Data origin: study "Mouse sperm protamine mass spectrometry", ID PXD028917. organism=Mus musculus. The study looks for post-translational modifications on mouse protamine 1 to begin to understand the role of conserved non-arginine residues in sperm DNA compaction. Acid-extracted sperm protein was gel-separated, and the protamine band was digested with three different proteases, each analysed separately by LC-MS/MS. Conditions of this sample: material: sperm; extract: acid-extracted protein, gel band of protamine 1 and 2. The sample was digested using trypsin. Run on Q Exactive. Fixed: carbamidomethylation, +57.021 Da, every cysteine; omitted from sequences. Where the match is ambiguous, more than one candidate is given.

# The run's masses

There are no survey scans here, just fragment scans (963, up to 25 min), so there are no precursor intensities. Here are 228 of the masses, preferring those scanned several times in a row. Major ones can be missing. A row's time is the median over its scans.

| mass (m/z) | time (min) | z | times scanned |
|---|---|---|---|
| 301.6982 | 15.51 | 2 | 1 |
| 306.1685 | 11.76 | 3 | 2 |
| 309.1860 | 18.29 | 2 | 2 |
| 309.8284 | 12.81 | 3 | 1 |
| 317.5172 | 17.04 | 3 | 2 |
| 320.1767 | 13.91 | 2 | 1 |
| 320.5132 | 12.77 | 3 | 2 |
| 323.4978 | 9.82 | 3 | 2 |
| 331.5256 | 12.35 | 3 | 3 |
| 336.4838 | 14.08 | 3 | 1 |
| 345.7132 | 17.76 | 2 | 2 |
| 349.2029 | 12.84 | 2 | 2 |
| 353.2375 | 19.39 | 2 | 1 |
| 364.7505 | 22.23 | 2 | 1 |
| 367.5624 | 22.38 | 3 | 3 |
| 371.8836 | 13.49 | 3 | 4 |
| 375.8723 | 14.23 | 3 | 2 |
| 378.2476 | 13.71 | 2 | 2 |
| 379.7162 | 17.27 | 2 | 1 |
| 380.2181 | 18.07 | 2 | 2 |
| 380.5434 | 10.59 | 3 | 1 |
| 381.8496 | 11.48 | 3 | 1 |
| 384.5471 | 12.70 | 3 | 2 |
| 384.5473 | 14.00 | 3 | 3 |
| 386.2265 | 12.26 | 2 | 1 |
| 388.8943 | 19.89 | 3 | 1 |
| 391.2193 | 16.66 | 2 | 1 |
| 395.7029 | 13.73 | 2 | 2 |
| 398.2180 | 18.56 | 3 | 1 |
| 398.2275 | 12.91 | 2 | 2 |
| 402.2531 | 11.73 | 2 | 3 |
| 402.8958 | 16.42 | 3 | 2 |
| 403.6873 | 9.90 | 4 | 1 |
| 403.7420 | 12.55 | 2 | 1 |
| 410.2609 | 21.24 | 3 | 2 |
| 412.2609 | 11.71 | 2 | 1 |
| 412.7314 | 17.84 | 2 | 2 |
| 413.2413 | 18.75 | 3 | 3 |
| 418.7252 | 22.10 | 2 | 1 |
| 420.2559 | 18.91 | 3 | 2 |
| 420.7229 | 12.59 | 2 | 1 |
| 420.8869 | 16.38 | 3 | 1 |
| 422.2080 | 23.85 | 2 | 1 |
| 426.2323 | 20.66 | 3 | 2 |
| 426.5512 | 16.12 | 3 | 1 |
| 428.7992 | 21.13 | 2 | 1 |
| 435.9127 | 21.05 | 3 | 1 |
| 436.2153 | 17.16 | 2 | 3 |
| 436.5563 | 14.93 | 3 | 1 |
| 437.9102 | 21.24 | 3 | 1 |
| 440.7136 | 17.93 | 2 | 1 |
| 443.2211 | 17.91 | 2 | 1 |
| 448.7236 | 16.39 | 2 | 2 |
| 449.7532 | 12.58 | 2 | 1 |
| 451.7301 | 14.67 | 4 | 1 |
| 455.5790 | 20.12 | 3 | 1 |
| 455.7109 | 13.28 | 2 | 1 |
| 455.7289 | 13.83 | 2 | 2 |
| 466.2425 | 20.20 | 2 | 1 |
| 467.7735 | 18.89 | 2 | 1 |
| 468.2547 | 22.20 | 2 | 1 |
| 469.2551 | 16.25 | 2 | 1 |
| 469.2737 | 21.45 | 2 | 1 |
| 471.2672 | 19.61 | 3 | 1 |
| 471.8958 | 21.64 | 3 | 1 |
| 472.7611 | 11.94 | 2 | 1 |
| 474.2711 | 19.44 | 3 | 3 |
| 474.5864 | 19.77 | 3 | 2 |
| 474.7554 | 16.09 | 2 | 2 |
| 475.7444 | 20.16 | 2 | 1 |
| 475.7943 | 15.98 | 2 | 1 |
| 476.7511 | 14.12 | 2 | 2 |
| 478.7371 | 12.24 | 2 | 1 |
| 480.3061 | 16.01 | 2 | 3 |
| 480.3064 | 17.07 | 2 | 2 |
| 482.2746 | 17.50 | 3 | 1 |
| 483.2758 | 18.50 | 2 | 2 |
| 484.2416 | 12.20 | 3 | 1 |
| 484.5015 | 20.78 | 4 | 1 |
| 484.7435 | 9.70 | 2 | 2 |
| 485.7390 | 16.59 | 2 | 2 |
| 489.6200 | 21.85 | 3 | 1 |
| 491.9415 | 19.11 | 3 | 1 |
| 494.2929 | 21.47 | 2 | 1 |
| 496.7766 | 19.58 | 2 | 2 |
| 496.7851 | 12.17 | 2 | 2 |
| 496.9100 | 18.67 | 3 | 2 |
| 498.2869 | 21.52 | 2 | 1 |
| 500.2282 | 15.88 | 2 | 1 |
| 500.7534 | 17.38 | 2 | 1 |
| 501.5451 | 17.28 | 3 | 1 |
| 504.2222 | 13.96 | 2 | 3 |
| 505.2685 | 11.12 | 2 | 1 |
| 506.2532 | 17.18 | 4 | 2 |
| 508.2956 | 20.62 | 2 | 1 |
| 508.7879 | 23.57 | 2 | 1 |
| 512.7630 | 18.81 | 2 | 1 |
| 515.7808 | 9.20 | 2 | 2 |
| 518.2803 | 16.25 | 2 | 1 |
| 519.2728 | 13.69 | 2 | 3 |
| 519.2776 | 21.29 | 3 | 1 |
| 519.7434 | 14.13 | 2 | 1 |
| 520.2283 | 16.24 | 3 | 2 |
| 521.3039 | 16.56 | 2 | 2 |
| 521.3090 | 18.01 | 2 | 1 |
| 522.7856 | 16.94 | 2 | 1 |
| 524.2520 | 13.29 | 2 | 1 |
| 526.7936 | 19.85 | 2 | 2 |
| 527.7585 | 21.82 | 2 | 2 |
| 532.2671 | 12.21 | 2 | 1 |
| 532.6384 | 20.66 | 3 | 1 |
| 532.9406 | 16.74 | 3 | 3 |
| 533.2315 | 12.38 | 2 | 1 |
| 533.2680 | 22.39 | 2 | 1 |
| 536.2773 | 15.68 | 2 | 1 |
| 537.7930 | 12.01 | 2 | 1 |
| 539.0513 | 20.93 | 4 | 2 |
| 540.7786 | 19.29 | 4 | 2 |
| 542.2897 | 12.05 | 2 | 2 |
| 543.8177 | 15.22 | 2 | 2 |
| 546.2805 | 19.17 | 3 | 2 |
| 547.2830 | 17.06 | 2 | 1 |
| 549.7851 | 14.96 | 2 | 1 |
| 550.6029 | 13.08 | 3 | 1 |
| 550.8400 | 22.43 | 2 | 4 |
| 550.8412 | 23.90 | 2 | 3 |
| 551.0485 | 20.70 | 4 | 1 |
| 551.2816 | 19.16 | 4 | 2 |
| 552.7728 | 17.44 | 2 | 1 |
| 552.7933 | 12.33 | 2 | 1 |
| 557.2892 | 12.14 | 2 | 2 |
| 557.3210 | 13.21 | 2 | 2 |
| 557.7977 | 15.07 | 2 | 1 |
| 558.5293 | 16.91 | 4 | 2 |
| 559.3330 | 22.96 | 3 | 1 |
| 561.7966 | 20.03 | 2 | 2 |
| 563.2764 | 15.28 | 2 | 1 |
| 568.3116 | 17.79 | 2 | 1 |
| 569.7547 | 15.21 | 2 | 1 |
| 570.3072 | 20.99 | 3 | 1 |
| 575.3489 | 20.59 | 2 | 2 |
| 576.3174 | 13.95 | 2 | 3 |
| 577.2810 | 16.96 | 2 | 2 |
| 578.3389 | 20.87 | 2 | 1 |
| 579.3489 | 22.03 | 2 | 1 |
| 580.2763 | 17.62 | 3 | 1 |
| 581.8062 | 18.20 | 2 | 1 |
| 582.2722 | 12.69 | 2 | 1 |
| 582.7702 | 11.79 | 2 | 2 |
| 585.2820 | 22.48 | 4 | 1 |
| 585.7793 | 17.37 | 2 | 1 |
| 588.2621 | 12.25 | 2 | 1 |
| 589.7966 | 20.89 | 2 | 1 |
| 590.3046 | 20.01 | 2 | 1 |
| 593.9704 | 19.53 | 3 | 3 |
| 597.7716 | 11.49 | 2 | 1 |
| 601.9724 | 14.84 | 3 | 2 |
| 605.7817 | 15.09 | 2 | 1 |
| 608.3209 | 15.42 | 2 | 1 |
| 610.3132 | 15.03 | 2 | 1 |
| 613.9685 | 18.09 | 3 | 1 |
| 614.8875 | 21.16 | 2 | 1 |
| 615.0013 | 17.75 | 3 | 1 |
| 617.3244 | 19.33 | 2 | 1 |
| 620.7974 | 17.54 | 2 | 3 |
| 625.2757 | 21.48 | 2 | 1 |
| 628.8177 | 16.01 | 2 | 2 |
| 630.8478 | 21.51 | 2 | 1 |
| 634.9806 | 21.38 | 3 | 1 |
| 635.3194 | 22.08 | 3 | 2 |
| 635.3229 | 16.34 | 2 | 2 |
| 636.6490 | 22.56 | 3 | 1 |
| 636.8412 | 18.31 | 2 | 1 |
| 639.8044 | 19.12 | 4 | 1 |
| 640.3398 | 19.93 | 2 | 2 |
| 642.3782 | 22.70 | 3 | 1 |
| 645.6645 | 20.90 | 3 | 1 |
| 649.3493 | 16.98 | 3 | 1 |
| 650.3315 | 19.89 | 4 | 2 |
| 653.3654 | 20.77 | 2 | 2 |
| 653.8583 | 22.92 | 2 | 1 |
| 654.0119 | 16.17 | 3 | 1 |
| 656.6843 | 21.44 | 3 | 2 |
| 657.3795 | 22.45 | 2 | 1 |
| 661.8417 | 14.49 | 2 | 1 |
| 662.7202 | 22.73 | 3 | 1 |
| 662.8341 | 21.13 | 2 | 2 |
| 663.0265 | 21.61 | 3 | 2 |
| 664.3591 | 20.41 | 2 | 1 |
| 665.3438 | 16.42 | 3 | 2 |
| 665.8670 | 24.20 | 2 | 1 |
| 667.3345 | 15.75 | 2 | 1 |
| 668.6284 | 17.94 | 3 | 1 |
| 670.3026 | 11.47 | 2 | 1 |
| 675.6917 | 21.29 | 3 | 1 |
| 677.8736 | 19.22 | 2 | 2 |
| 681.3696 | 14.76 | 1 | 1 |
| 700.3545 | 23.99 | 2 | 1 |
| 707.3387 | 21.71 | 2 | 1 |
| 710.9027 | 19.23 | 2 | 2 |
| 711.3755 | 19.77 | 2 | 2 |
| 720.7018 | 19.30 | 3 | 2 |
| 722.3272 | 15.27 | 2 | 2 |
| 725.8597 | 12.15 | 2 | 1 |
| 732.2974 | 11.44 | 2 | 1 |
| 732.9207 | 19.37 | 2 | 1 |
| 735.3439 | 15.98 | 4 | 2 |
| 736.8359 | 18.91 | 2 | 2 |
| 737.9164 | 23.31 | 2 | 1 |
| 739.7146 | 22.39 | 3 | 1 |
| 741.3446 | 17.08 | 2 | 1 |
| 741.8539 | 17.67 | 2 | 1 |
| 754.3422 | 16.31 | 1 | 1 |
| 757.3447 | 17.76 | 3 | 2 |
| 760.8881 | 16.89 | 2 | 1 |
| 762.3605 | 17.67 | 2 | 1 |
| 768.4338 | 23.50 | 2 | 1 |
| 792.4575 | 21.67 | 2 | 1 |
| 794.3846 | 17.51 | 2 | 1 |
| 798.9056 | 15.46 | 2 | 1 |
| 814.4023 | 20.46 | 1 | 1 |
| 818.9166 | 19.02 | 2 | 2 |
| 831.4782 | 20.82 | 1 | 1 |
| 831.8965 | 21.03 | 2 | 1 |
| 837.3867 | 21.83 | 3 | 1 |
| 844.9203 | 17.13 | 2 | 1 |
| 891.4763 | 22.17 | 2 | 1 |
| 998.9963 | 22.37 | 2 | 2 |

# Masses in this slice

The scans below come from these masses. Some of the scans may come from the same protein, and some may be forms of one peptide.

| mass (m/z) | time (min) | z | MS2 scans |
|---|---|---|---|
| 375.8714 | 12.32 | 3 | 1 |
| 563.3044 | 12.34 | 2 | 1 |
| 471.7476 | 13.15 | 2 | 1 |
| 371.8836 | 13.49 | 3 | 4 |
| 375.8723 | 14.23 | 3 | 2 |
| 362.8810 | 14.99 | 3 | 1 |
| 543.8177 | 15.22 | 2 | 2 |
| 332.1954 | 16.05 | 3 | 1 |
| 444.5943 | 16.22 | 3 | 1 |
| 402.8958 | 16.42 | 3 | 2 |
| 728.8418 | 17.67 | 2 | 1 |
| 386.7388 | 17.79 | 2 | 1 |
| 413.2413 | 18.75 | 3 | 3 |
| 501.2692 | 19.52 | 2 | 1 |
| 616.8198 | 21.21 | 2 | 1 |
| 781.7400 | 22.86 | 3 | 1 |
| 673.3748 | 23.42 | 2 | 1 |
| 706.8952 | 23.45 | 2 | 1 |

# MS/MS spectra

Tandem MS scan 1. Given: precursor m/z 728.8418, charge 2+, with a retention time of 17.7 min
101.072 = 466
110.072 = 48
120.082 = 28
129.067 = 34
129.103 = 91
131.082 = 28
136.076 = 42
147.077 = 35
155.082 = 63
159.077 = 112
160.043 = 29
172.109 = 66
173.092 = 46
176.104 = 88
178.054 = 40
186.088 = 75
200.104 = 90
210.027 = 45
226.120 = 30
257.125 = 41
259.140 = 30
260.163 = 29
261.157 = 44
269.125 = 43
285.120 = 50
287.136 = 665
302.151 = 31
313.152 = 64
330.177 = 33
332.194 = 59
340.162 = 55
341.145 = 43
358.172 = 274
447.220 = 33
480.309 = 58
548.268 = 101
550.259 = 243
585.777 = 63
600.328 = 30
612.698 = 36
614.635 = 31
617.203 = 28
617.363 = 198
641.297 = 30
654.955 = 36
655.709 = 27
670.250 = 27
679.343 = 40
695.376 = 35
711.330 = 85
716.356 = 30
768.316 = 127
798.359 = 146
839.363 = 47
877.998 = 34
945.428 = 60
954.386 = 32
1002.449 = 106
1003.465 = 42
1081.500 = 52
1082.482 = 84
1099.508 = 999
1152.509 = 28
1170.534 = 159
Peptide candidates:
  TGQAPGFSYTDANK (near certain, 99%)
What each peak is: 1099.508: y10, 287.136: b3, 101.072: Q immonium, 358.172: b4, 550.259: y10++, 1170.534: y11, 798.359: y7, 159.077: b2, 1002.449: y9, 548.268: y5, 129.103: y1-H2O, 200.104: int QA, 711.330: y6, 1082.482: y10-NH3, 186.088: int GQ, 172.109: int QA-CO, 155.082: int PG, 585.777: y11++, 945.428: y8, 332.194: y3, 340.162: b4-H2O, 1081.500: y10-H2O, 261.157: y2, 341.145: b4-NH3, 269.125: b3-H2O, 136.076: Y immonium, 257.125: int GQA, 330.177: a4, 447.220: y4, 302.151: int PGF, 259.140: a3, 641.297: b7-H2O, 226.120: int APG, 120.082: F immonium, 131.082: a2

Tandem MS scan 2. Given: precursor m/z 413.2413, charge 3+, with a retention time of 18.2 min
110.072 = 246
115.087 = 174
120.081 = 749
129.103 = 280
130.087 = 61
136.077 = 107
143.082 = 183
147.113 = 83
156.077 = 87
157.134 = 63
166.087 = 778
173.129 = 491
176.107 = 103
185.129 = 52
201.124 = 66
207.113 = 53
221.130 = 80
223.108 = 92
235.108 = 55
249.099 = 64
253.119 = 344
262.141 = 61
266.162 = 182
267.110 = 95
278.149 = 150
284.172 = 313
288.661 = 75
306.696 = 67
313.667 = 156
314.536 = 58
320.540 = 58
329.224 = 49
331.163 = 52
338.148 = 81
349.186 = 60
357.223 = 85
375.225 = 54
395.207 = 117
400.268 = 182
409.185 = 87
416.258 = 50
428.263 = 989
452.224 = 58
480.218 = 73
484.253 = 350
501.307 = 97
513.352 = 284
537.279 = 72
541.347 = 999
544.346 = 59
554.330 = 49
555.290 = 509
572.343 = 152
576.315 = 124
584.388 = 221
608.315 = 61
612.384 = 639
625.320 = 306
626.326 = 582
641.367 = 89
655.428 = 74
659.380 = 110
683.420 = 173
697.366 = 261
Peptide candidates:
  RSLALAAAAEHK (near certain, 99%)
What each peak is: 541.347: b5, 428.263: b4, 612.384: b6, 626.326: y6, 555.290: y5, 173.129: int SL-CO, 484.253: y4, 284.172: y2, 513.352: a5, 129.103: y1-H2O, 697.366: y7, 110.072: H immonium, 584.388: a6, 143.082: int AA, 400.268: a4, 266.162: y2-H2O, 115.087: int AA-CO, 683.420: b7, 313.667: y6++, 278.149: y5++, 395.207: y3-H2O, 267.110: int EH, 409.185: int AAEH, 357.223: b3, 147.113: y1, 338.148: int AEH, 655.428: a7, 537.279: y5-H2O, 306.696: b6++, 201.124: int SL, 249.099: int EH-H2O, 157.134: int LA-CO, 130.087: y1-NH3, 608.315: y6-H2O, 349.186: y7++, 207.113: y3++, 185.129: int LA

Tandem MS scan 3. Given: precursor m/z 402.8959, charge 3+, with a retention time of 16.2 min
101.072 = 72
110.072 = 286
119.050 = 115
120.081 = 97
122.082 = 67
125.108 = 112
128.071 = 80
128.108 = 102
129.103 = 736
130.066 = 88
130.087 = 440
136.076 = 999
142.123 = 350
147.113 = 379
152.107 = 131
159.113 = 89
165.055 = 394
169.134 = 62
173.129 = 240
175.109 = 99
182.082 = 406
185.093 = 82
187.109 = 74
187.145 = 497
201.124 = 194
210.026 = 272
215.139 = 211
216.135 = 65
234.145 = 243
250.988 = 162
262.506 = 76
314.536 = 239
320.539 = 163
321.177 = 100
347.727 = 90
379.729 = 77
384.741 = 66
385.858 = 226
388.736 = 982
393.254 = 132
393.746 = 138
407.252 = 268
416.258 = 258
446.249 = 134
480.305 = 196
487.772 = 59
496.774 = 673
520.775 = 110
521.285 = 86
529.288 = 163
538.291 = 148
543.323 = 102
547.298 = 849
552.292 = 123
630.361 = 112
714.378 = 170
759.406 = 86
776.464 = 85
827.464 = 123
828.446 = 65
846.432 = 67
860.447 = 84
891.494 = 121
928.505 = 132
Peptide candidates:
  LTTDVRSLSSK (near certain, 99%)
What each peak is: 388.736: y7++, 547.298: y10++, 129.103: y1-H2O, 496.774: y9++, 187.145: a2, 130.087: y1-NH3, 147.113: y1, 234.145: y2, 215.139: b2, 538.291: y10-H2O++, 446.249: y8++, 891.494: y8, 321.177: y3, 776.464: y7, 379.729: y7-H2O++, 216.135: y2-H2O, 487.772: y9-H2O++

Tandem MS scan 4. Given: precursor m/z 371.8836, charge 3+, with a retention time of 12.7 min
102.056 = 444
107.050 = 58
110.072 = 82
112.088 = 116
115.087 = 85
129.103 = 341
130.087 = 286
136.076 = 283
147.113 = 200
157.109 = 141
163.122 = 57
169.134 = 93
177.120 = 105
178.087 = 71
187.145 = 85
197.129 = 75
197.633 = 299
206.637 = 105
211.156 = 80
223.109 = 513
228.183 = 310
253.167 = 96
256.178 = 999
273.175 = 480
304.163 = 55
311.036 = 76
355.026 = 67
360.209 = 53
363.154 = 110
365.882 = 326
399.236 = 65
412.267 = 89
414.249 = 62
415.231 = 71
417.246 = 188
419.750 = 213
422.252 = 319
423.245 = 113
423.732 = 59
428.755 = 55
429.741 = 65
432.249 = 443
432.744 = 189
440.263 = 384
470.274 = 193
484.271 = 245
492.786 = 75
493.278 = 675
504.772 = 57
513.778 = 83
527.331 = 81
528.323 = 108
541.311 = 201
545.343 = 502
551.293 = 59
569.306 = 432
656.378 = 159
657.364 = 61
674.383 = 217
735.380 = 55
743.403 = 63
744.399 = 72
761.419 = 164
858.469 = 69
Peptide candidates:
  RVPSELREK (very likely, 95%)
What each peak is: 256.178: b2, 545.343: y4, 273.175: y4++, 102.056: E immonium, 569.306: b5, 440.263: b4, 129.103: y1-H2O, 365.882: parent-H2O+++, 422.252: b4-H2O, 228.183: a2, 130.087: y1-NH3, 484.271: b8++, 674.383: y5, 419.750: b7++, 541.311: a5, 147.113: y1, 761.419: y6, 656.378: y5-H2O, 112.088: R-NH3 immonium, 177.120: b3++, 169.134: int VP-CO, 412.267: a4, 527.331: y4-H2O, 197.129: int VP, 415.231: y3-NH3, 858.469: y7, 429.741: y7++, 399.236: int ELR, 743.403: y6-H2O, 414.249: y3-H2O, 657.364: y5-NH3, 551.293: b5-H2O

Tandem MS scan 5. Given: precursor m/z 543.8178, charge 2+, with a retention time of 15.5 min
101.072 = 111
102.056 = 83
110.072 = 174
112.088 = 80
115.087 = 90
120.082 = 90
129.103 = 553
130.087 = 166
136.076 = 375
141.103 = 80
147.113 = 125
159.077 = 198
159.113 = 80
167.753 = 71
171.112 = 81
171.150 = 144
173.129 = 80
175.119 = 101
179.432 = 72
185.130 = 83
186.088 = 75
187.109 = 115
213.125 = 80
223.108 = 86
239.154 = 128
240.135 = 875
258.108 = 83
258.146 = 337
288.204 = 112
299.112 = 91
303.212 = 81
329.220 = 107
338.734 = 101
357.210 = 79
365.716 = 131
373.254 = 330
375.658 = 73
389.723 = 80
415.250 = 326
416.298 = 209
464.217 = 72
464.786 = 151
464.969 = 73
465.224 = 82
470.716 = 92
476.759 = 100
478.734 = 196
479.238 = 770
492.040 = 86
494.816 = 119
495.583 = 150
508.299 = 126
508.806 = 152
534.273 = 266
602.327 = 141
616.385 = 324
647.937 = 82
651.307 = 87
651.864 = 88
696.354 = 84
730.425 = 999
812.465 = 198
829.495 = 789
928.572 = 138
Peptide candidates:
  ASVVNAELRK (near certain, 99%)
What each peak is: 730.425: y6, 240.135: b3-H2O, 829.495: y7, 129.103: y1-H2O, 258.146: b3, 415.250: y7++, 616.385: y5, 416.298: y3, 159.077: b2, 812.465: y7-NH3, 130.087: y1-NH3, 508.806: y9++ 13C, 464.786: y8++, 928.572: y8, 365.716: y6++, 508.299: y9++, 147.113: y1, 187.109: int SV, 329.220: a4, 102.056: E immonium, 303.212: y2, 159.113: int SV-CO, 112.088: R-NH3 immonium, 357.210: b4, 186.088: int NA

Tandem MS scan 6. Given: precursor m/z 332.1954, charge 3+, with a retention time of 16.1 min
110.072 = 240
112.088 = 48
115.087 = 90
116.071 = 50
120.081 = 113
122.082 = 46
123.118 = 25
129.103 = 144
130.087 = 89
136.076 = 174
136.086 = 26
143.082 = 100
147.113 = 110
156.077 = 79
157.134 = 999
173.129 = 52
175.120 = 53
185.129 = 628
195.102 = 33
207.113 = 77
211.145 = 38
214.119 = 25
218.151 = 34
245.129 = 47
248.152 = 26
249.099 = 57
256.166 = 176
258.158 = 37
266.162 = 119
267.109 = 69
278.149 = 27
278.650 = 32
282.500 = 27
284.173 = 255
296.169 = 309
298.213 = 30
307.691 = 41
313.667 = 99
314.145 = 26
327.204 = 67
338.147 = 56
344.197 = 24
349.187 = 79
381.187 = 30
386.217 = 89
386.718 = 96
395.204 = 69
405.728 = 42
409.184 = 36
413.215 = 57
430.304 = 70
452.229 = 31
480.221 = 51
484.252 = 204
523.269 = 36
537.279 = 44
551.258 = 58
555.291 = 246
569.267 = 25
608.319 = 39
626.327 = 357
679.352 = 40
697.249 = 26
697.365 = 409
Compared with scan 2, this peptide measures about 243.14 Da lighter. Shared peaks include that scan's y3++, y4, y5, y5++, y6, y6++, y7 and y7++. Shifted by that mass: that scan's b4 to 185.129 (b2 here), b5 to 298.213 (b3 here).
Peptide candidates:
  LALAAAAEHK (near certain, 99%)
What each peak is: 157.134: a2, 185.129: b2, 697.365: y7, 626.327: y6, 284.173: y2, 555.291: y5, 110.072: H immonium, 484.252: y4, 256.166: int ALA, 129.103: y1-H2O, 266.162: y2-H2O, 147.113: y1, 143.082: int AA, 313.667: y6++, 115.087: int AA-CO, 130.087: y1-NH3, 349.187: y7++, 207.113: y3++, 267.109: int EH, 395.204: y3-H2O, 327.204: int ALAA, 413.215: y3, 249.099: int EH-H2O, 338.147: int AEH, 537.279: y5-H2O, 405.728: y8++, 679.352: y7-H2O, 608.319: y6-H2O, 409.184: int AAEH, 298.213: b3, 278.149: y5++, 214.119: int AAA

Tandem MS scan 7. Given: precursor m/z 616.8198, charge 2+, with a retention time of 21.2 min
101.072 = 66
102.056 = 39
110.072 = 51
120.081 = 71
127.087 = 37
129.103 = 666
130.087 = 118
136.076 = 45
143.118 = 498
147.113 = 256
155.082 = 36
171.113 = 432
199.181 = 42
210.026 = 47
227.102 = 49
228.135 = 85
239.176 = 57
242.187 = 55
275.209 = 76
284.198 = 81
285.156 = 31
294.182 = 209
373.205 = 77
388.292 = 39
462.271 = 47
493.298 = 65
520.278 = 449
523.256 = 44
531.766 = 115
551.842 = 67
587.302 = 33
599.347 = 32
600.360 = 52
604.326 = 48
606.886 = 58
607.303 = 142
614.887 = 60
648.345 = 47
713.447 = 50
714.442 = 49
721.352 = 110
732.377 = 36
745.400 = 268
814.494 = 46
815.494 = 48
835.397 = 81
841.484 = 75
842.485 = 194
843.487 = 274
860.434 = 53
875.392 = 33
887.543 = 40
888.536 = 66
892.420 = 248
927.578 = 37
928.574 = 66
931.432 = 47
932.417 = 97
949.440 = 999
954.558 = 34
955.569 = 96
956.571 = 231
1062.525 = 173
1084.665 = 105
Peptide candidates:
  GLLGGNNSPEFK (near certain, 99%)
What each peak is: 949.440: y9, 129.103: y1-H2O, 143.118: a2, 520.278: y4, 171.113: b2, 147.113: y1, 892.420: y8, 294.182: y2, 1062.525: y10, 130.087: y1-NH3, 531.766: y10++, 721.352: y6, 932.417: y9-NH3, 228.135: int LGG, 284.198: b3, 835.397: y7, 120.081: F immonium, 227.102: int PE, 931.432: y9-H2O, 523.256: y10-NH3++, 102.056: E immonium, 875.392: y8-NH3

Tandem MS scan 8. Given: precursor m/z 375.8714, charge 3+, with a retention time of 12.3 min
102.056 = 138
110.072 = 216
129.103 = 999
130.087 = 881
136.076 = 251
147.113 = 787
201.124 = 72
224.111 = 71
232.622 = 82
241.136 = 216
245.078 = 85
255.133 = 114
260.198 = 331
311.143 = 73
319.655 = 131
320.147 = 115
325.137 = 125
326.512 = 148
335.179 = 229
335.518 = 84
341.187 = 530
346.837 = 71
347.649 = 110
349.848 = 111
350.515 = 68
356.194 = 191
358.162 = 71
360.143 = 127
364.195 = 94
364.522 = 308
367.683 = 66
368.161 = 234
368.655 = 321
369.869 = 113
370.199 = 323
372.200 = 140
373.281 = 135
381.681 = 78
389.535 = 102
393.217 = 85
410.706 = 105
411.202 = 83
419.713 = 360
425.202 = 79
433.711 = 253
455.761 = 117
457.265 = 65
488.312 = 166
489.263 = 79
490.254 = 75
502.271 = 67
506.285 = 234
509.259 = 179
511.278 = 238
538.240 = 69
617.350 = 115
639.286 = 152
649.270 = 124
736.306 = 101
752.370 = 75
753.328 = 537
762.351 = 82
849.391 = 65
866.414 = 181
Peptide candidates:
  NTRHEDILK (near certain, 99%)
What each peak is: 129.103: y1-H2O, 130.087: y1-NH3, 147.113: y1, 753.328: b6, 260.198: y2, 370.199: parent-NH3+++, 368.655: b6-NH3++, 433.711: b7++, 368.161: b6-H2O++, 506.285: y8++, 110.072: H immonium, 866.414: b7, 509.259: b4, 488.312: y4, 372.200: b3, 102.056: E immonium, 373.281: y3, 319.655: b5++, 455.761: y7++, 617.350: y5, 255.133: b4++, 369.869: parent-H2O+++, 736.306: b6-NH3, 245.078: int ED, 425.202: b7-NH3++, 490.254: b8++, 311.143: b5-NH3++, 358.162: int EDI, 538.240: int RHED, 849.391: b7-NH3

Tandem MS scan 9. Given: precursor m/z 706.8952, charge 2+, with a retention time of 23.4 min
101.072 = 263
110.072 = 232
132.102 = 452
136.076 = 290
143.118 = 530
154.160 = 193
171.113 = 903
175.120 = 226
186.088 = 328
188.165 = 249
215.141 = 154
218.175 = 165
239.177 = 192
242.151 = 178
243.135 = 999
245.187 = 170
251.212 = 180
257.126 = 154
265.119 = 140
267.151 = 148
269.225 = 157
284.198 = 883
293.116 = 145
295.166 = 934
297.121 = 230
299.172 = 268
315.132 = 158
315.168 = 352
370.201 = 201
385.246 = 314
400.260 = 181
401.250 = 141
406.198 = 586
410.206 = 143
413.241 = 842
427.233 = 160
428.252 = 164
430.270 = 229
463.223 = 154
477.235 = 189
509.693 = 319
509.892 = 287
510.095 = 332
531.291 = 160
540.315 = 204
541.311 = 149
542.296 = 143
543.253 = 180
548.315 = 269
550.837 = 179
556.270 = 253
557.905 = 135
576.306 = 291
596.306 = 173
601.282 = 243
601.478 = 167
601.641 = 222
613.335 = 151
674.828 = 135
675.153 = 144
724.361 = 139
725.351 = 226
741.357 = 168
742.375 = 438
Peptide candidates:
  ISNINAEIQQGLL (near certain, 99%)
What each peak is: 284.198: y3-H2O, 413.241: y4-NH3, 132.102: y1, 742.375: b7, 315.168: b3, 101.072: Q immonium, 430.270: y4, 725.351: b7-NH3, 400.260: a4, 596.306: b6-NH3, 245.187: y2, 428.252: b4, 613.335: b6, 542.296: b5, 724.361: b7-H2O

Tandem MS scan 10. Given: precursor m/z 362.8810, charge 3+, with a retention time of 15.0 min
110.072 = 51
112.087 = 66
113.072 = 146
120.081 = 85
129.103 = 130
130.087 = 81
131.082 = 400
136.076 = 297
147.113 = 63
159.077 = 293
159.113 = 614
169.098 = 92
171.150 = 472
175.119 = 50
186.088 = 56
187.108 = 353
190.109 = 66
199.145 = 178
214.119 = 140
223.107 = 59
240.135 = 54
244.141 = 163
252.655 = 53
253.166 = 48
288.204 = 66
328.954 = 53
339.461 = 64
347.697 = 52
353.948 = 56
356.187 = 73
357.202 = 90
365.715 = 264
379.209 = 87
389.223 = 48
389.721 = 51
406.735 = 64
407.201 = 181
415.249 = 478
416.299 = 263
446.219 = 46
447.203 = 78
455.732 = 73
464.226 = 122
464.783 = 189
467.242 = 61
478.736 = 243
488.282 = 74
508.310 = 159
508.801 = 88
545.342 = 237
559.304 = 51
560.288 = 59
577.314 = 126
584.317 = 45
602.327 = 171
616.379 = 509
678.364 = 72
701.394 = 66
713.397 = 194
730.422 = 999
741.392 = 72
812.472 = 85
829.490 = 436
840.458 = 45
The same neutral mass as scan 5, in a different charge state. Recurring here: that scan's y1, y3, y5, y6, y6++, y7, y7++ and y8++.
Peptide candidates:
  ASVVNAELRK (near certain, 99%)
What each peak is: 730.422: y6, 159.113: int SV-CO, 616.379: y5, 415.249: y7++, 171.150: int VV-CO, 829.490: y7, 131.082: a2, 187.108: int SV, 159.077: b2, 365.715: y6++, 416.299: y3, 545.342: y4, 713.397: y6-NH3, 464.783: y8++, 199.145: int VV, 214.119: int VN, 129.103: y1-H2O, 169.098: int SV-H2O, 357.202: parent-NH3+++, 812.472: y7-NH3, 130.087: y1-NH3, 112.087: R-NH3 immonium, 406.735: y7-NH3++, 147.113: y1, 186.088: int NA, 240.135: b3-H2O

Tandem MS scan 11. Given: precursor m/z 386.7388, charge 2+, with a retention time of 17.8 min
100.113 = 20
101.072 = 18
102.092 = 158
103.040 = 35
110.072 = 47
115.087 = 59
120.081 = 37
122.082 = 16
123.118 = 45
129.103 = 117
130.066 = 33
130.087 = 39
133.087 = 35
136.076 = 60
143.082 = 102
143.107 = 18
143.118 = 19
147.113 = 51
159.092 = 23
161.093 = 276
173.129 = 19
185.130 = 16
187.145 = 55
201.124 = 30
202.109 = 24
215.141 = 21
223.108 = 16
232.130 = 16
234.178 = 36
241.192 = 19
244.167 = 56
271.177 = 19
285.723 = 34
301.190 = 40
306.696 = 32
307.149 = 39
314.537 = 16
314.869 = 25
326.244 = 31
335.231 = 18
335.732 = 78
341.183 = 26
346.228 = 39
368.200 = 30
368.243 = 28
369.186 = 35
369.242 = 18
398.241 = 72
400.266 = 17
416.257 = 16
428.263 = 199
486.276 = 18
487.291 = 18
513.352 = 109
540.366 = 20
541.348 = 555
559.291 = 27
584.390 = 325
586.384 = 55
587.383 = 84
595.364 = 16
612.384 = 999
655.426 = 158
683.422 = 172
Against scan 2, this peptide measures about 465.24 Da lighter. The peaks in common include scan 2's b4, b5, b6, b6++ and b7. Shifted by that mass: scan 2's y6 to 161.093 (y2 here), y7 to 232.130 (y3 here).
Peptide candidates:
  RSLALAAA (very likely, 95%)
What each peak is: 612.384: b6, 541.348: b5, 584.390: a6, 161.093: y2, 428.263: b4, 683.422: b7, 655.426: a7, 513.352: a5, 143.082: y2-H2O, 306.696: b6++, 201.124: int SL, 271.177: b5++, 173.129: int SL-CO, 400.266: a4, 185.130: int LA, 232.130: y3, 595.364: b6-NH3

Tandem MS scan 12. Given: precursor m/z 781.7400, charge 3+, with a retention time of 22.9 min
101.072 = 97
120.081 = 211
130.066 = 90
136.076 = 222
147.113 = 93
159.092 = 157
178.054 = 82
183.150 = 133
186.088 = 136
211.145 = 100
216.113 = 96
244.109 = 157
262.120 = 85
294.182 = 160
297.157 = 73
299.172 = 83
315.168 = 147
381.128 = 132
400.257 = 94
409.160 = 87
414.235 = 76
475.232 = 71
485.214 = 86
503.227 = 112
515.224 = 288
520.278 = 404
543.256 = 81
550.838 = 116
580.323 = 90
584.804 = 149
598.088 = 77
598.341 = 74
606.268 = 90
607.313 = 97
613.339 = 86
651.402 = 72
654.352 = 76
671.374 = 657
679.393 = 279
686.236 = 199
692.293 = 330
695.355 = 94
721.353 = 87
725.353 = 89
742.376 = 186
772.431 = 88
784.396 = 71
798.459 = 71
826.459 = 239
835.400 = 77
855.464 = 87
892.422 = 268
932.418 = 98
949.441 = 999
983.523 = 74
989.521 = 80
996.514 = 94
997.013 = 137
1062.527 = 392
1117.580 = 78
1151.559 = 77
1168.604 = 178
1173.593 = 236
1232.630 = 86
Relative to scan 9, this peptide measures about 930.42 Da heavier. Shared peaks include that scan's b3, b6 and b7. Shifted by that mass: that scan's y1 to 1062.527 (y10 here).
Peptide candidates:
  ISNINAEIQQGLLGGNNSPEFK (near certain, 99%)
What each peak is: 949.441: y9, 520.278: y4, 1062.527: y10, 892.422: y8, 120.081: F immonium, 742.376: b7, 1168.604: b11, 294.182: y2, 315.168: b3, 186.088: int NA, 932.418: y9-NH3, 607.313: y5, 101.072: Q immonium, 147.113: y1, 725.353: b7-NH3, 721.353: y6, 855.464: b8, 1232.630: y12, 613.339: b6, 299.172: int INA, 835.400: y7, 1151.559: b11-NH3, 983.523: b9, 297.157: b3-H2O

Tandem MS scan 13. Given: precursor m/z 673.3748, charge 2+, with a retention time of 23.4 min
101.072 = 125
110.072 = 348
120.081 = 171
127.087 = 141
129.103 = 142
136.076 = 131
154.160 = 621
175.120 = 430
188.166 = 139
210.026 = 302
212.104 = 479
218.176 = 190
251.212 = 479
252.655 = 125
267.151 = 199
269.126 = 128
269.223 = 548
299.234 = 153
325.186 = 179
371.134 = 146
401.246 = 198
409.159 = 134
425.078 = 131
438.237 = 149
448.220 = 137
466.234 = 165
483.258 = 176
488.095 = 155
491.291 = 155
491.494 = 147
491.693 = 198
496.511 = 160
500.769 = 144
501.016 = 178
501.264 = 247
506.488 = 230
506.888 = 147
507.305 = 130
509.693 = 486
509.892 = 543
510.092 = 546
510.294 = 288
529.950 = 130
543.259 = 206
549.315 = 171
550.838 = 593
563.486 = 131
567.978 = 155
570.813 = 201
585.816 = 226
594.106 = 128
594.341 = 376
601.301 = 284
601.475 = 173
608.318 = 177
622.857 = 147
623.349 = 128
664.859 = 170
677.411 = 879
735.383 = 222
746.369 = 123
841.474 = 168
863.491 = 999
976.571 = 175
Peptide candidates:
  TGPNLWGLFGRK (near certain, 99%)
What each peak is: 863.491: y7, 677.411: y6, 594.341: y10++, 325.186: int PNL, 483.258: b5, 976.571: y8, 120.081: F immonium, 664.859: parent-NH3++, 466.234: b5-NH3, 622.857: y11++, 129.103: y1-H2O, 507.305: y4, 269.126: int GPN

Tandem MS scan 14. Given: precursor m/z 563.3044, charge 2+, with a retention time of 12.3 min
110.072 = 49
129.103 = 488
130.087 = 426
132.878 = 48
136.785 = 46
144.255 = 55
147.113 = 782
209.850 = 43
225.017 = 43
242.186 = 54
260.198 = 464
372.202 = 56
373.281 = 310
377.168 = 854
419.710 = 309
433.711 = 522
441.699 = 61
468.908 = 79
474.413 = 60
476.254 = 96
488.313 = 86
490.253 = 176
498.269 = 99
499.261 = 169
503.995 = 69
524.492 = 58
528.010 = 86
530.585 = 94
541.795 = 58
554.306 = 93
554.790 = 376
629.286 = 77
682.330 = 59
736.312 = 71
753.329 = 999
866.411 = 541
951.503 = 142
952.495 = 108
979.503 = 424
The same neutral mass as scan 8, at another charge and at about the same time. Shared peaks include scan 8's b6, b7, b7++, b8++, y1, y2, y3 and y4.
Peptide candidates:
  NTRHEDILK (near certain, 99%)
What each peak is: 753.329: b6, 377.168: b6++, 147.113: y1, 866.411: b7, 433.711: b7++, 129.103: y1-H2O, 260.198: y2, 130.087: y1-NH3, 979.503: b8, 554.790: parent-NH3++, 373.281: y3, 490.253: b8++, 951.503: a8, 554.306: parent-H2O++, 488.313: y4, 372.202: b3, 242.186: y2-H2O, 110.072: H immonium

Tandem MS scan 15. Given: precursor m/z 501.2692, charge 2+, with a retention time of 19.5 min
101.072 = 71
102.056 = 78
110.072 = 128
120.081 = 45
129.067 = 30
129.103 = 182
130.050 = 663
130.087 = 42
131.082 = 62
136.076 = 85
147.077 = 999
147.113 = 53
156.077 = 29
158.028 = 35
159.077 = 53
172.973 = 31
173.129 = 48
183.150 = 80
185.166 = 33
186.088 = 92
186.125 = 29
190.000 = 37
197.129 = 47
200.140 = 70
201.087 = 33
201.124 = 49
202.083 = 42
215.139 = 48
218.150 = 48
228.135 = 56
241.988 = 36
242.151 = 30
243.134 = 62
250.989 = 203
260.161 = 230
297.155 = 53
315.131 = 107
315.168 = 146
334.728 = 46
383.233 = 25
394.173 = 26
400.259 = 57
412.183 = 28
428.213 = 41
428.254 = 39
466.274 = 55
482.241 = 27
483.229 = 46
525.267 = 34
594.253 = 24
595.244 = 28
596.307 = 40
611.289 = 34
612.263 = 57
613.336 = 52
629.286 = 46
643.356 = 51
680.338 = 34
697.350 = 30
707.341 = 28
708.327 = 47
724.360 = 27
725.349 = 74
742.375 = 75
Compared with scan 9, this peptide measures about 411.25 Da lighter. The peaks in common include scan 9's b3, b4, b6 and b7.
Peptide candidates:
  ISNINAEIQ (near certain, 99%)
What each peak is: 147.077: y1, 130.050: y1-NH3, 260.161: y2, 315.168: b3, 315.131: int NAE, 186.088: int NA, 102.056: E immonium, 742.375: b7, 725.349: b7-NH3, 101.072: Q immonium, 200.140: int NI-CO, 243.134: y2-NH3, 400.259: a4, 228.135: int NI, 297.155: b3-H2O, 613.336: b6, 201.124: b2, 173.129: a2, 202.083: int SN, 428.213: int INAE, 596.307: b6-NH3, 428.254: b4, 525.267: b5-NH3, 201.087: int AE, 242.151: y2-H2O, 129.067: y1-H2O, 724.360: b7-H2O

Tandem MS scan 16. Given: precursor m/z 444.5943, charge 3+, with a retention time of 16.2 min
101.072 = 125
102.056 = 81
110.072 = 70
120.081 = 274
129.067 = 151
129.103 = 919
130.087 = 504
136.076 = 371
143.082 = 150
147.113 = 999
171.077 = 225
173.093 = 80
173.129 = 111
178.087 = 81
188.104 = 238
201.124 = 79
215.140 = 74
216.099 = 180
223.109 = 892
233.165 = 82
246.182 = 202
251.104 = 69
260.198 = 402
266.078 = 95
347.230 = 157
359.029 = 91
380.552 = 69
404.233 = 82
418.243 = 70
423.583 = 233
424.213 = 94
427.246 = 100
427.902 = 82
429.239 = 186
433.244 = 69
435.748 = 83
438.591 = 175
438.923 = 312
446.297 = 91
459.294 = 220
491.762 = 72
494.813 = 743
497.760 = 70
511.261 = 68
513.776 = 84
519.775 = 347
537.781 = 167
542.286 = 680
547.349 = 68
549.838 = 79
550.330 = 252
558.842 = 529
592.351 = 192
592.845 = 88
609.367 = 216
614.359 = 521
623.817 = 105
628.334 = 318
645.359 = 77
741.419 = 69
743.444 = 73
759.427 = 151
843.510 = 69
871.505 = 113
Peptide candidates:
  NTQATRITVTVK (near certain, 99%)
What each peak is: 147.113: y1, 129.103: y1-H2O, 494.813: y9++, 558.842: y10++, 130.087: y1-NH3, 438.923: parent-NH3+++, 550.330: y10-NH3++, 188.104: a2, 459.294: y8++, 609.367: y11++, 246.182: y2, 216.099: b2, 438.591: parent-H2O+++, 347.230: y3, 101.072: Q immonium, 446.297: y4, 549.838: y10-H2O++, 215.140: y4-NH3++, 547.349: y5

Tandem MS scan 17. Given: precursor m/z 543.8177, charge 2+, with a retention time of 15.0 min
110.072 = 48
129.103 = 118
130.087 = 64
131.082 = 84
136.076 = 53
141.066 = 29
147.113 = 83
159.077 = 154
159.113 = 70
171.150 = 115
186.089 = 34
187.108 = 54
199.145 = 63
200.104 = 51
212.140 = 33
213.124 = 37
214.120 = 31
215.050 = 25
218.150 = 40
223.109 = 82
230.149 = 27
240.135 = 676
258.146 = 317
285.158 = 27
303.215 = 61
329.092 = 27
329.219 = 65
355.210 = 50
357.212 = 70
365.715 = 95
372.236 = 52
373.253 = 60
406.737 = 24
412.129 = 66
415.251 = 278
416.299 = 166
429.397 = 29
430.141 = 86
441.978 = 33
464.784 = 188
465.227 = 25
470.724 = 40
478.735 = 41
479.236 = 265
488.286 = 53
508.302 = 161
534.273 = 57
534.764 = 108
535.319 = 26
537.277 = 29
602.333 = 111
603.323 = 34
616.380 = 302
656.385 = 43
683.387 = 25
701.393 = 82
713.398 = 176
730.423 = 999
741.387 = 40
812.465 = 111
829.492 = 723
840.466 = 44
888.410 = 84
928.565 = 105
The same precursor as scan 5. Recurring here: scan 5's y5, y6, y6++, y7, y7++, y8, y8++ and y9++.
Peptide candidates:
  ASVVNAELRK (near certain, 99%)
What each peak is: 730.423: y6, 829.492: y7, 240.135: b3-H2O, 258.146: b3, 616.380: y5, 415.251: y7++, 464.784: y8++, 713.398: y6-NH3, 416.299: y3, 508.302: y9++, 159.077: b2, 129.103: y1-H2O, 171.150: int VV-CO, 812.465: y7-NH3, 928.565: y8, 365.715: y6++, 131.082: a2, 147.113: y1, 159.113: int SV-CO, 357.212: b4, 329.219: a4, 130.087: y1-NH3, 199.145: int VV, 303.215: y2, 187.108: int SV, 186.089: int NA, 214.120: int VN, 141.066: b2-H2O, 230.149: a3, 285.158: int VNA, 406.737: y7-NH3++

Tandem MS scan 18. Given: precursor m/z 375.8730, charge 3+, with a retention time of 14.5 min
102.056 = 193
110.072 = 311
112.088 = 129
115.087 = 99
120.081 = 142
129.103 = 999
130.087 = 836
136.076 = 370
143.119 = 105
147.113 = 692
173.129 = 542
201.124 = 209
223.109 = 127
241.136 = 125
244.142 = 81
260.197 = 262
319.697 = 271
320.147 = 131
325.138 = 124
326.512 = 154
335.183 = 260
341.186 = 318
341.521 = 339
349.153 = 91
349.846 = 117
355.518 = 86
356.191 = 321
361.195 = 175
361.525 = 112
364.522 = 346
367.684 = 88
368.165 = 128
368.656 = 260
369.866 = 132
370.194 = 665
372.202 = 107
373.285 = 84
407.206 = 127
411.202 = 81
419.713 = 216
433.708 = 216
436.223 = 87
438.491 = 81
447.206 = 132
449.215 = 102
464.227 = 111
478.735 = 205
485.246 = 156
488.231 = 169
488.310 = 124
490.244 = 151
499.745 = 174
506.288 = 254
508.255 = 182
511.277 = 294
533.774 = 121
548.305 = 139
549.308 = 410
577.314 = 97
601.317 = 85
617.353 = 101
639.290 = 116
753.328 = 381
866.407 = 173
The same neutral mass as scan 14, in a different charge state, but 2 min later. Shared peaks include scan 14's b6, b7, b7++, b8++, y1, y2, y3 and y4.
Peptide candidates:
  NTRHEDILK (near certain, 99%)
What each peak is: 129.103: y1-H2O, 130.087: y1-NH3, 147.113: y1, 370.194: parent-NH3+++, 753.328: b6, 110.072: H immonium, 260.197: y2, 368.656: b6-NH3++, 506.288: y8++, 433.708: b7++, 102.056: E immonium, 866.407: b7, 490.244: b8++, 369.866: parent-H2O+++, 112.088: R-NH3 immonium, 368.165: b6-H2O++, 488.310: y4, 372.202: b3, 617.353: y5, 373.285: y3

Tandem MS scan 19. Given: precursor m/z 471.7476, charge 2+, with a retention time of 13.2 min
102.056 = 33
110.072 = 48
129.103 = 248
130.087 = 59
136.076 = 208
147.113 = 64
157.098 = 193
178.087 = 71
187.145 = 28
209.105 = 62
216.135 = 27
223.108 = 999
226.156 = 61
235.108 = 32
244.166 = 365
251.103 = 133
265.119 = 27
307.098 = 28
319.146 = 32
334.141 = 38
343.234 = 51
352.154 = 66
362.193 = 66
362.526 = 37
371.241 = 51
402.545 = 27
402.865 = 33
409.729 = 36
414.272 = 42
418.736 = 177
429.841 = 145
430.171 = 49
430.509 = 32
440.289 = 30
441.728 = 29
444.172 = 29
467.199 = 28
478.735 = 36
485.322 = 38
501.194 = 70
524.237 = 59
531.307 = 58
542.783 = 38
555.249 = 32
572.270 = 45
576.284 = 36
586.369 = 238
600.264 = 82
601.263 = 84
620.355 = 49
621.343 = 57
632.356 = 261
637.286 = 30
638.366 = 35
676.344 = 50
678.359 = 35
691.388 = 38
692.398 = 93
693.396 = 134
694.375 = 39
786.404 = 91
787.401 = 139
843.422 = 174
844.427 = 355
Peptide candidates:
  VGGGEEAVPK (near certain, 99%)
What each peak is: 244.166: y2, 129.103: a2, 157.098: b2, 843.422: y9, 786.404: y8, 600.264: b7, 147.113: y1, 226.156: y2-H2O, 130.087: y1-NH3, 343.234: y3, 572.270: a7, 414.272: y4, 102.056: E immonium

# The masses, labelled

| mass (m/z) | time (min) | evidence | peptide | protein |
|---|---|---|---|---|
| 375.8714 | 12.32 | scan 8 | NTRHEDILK | Spesp1 |
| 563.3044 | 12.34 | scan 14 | NTRHEDILK | Spesp1 |
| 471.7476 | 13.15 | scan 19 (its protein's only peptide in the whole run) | VGGGEEAVPK | Fndc8 (rests on one peptide) |
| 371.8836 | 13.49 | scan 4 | RVPSELREK | Spesp1 |
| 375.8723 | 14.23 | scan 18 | NTRHEDILK | Spesp1 |
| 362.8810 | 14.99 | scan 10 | ASVVNAELRK | Spesp1 |
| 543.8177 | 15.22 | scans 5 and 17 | ASVVNAELRK | Spesp1 |
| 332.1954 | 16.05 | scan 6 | LALAAAAEHK | Spesp1 |
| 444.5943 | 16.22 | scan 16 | NTQATRITVTVK | Spesp1 |
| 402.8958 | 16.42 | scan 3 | LTTDVRSLSSK | Ment |
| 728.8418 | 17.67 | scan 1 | TGQAPGFSYTDANK | Cyct |
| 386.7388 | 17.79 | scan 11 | RSLALAAA | Spesp1 |
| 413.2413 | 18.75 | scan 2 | RSLALAAAAEHK | Spesp1 |
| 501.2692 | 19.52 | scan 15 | ISNINAEIQ | Spesp1 |
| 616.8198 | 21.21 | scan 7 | GLLGGNNSPEFK | Spesp1 |
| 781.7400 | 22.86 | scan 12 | ISNINAEIQQGLLGGNNSPEFK | Spesp1 |
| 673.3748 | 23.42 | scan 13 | TGPNLWGLFGRK | Cyct |
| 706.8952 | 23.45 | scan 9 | ISNINAEIQQGLL | Spesp1 |

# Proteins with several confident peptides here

- Scans 1 and 13: 2 peptides of Cytochrome c, testis-specific (Cyct, P00015). These scans cover residues 29-54 of its 105 residues.
- Scans 2, 4, 5, 6, 7, 8, 9, 10, 11, 12, 14, 15, 16, 17 and 18: 11 peptides of Sperm equatorial segment protein 1 (Spesp1, Q9D5A0). These scans cover residues 206-217, 253-261, 263-284, 296-307 and 351-369 of its 399 residues.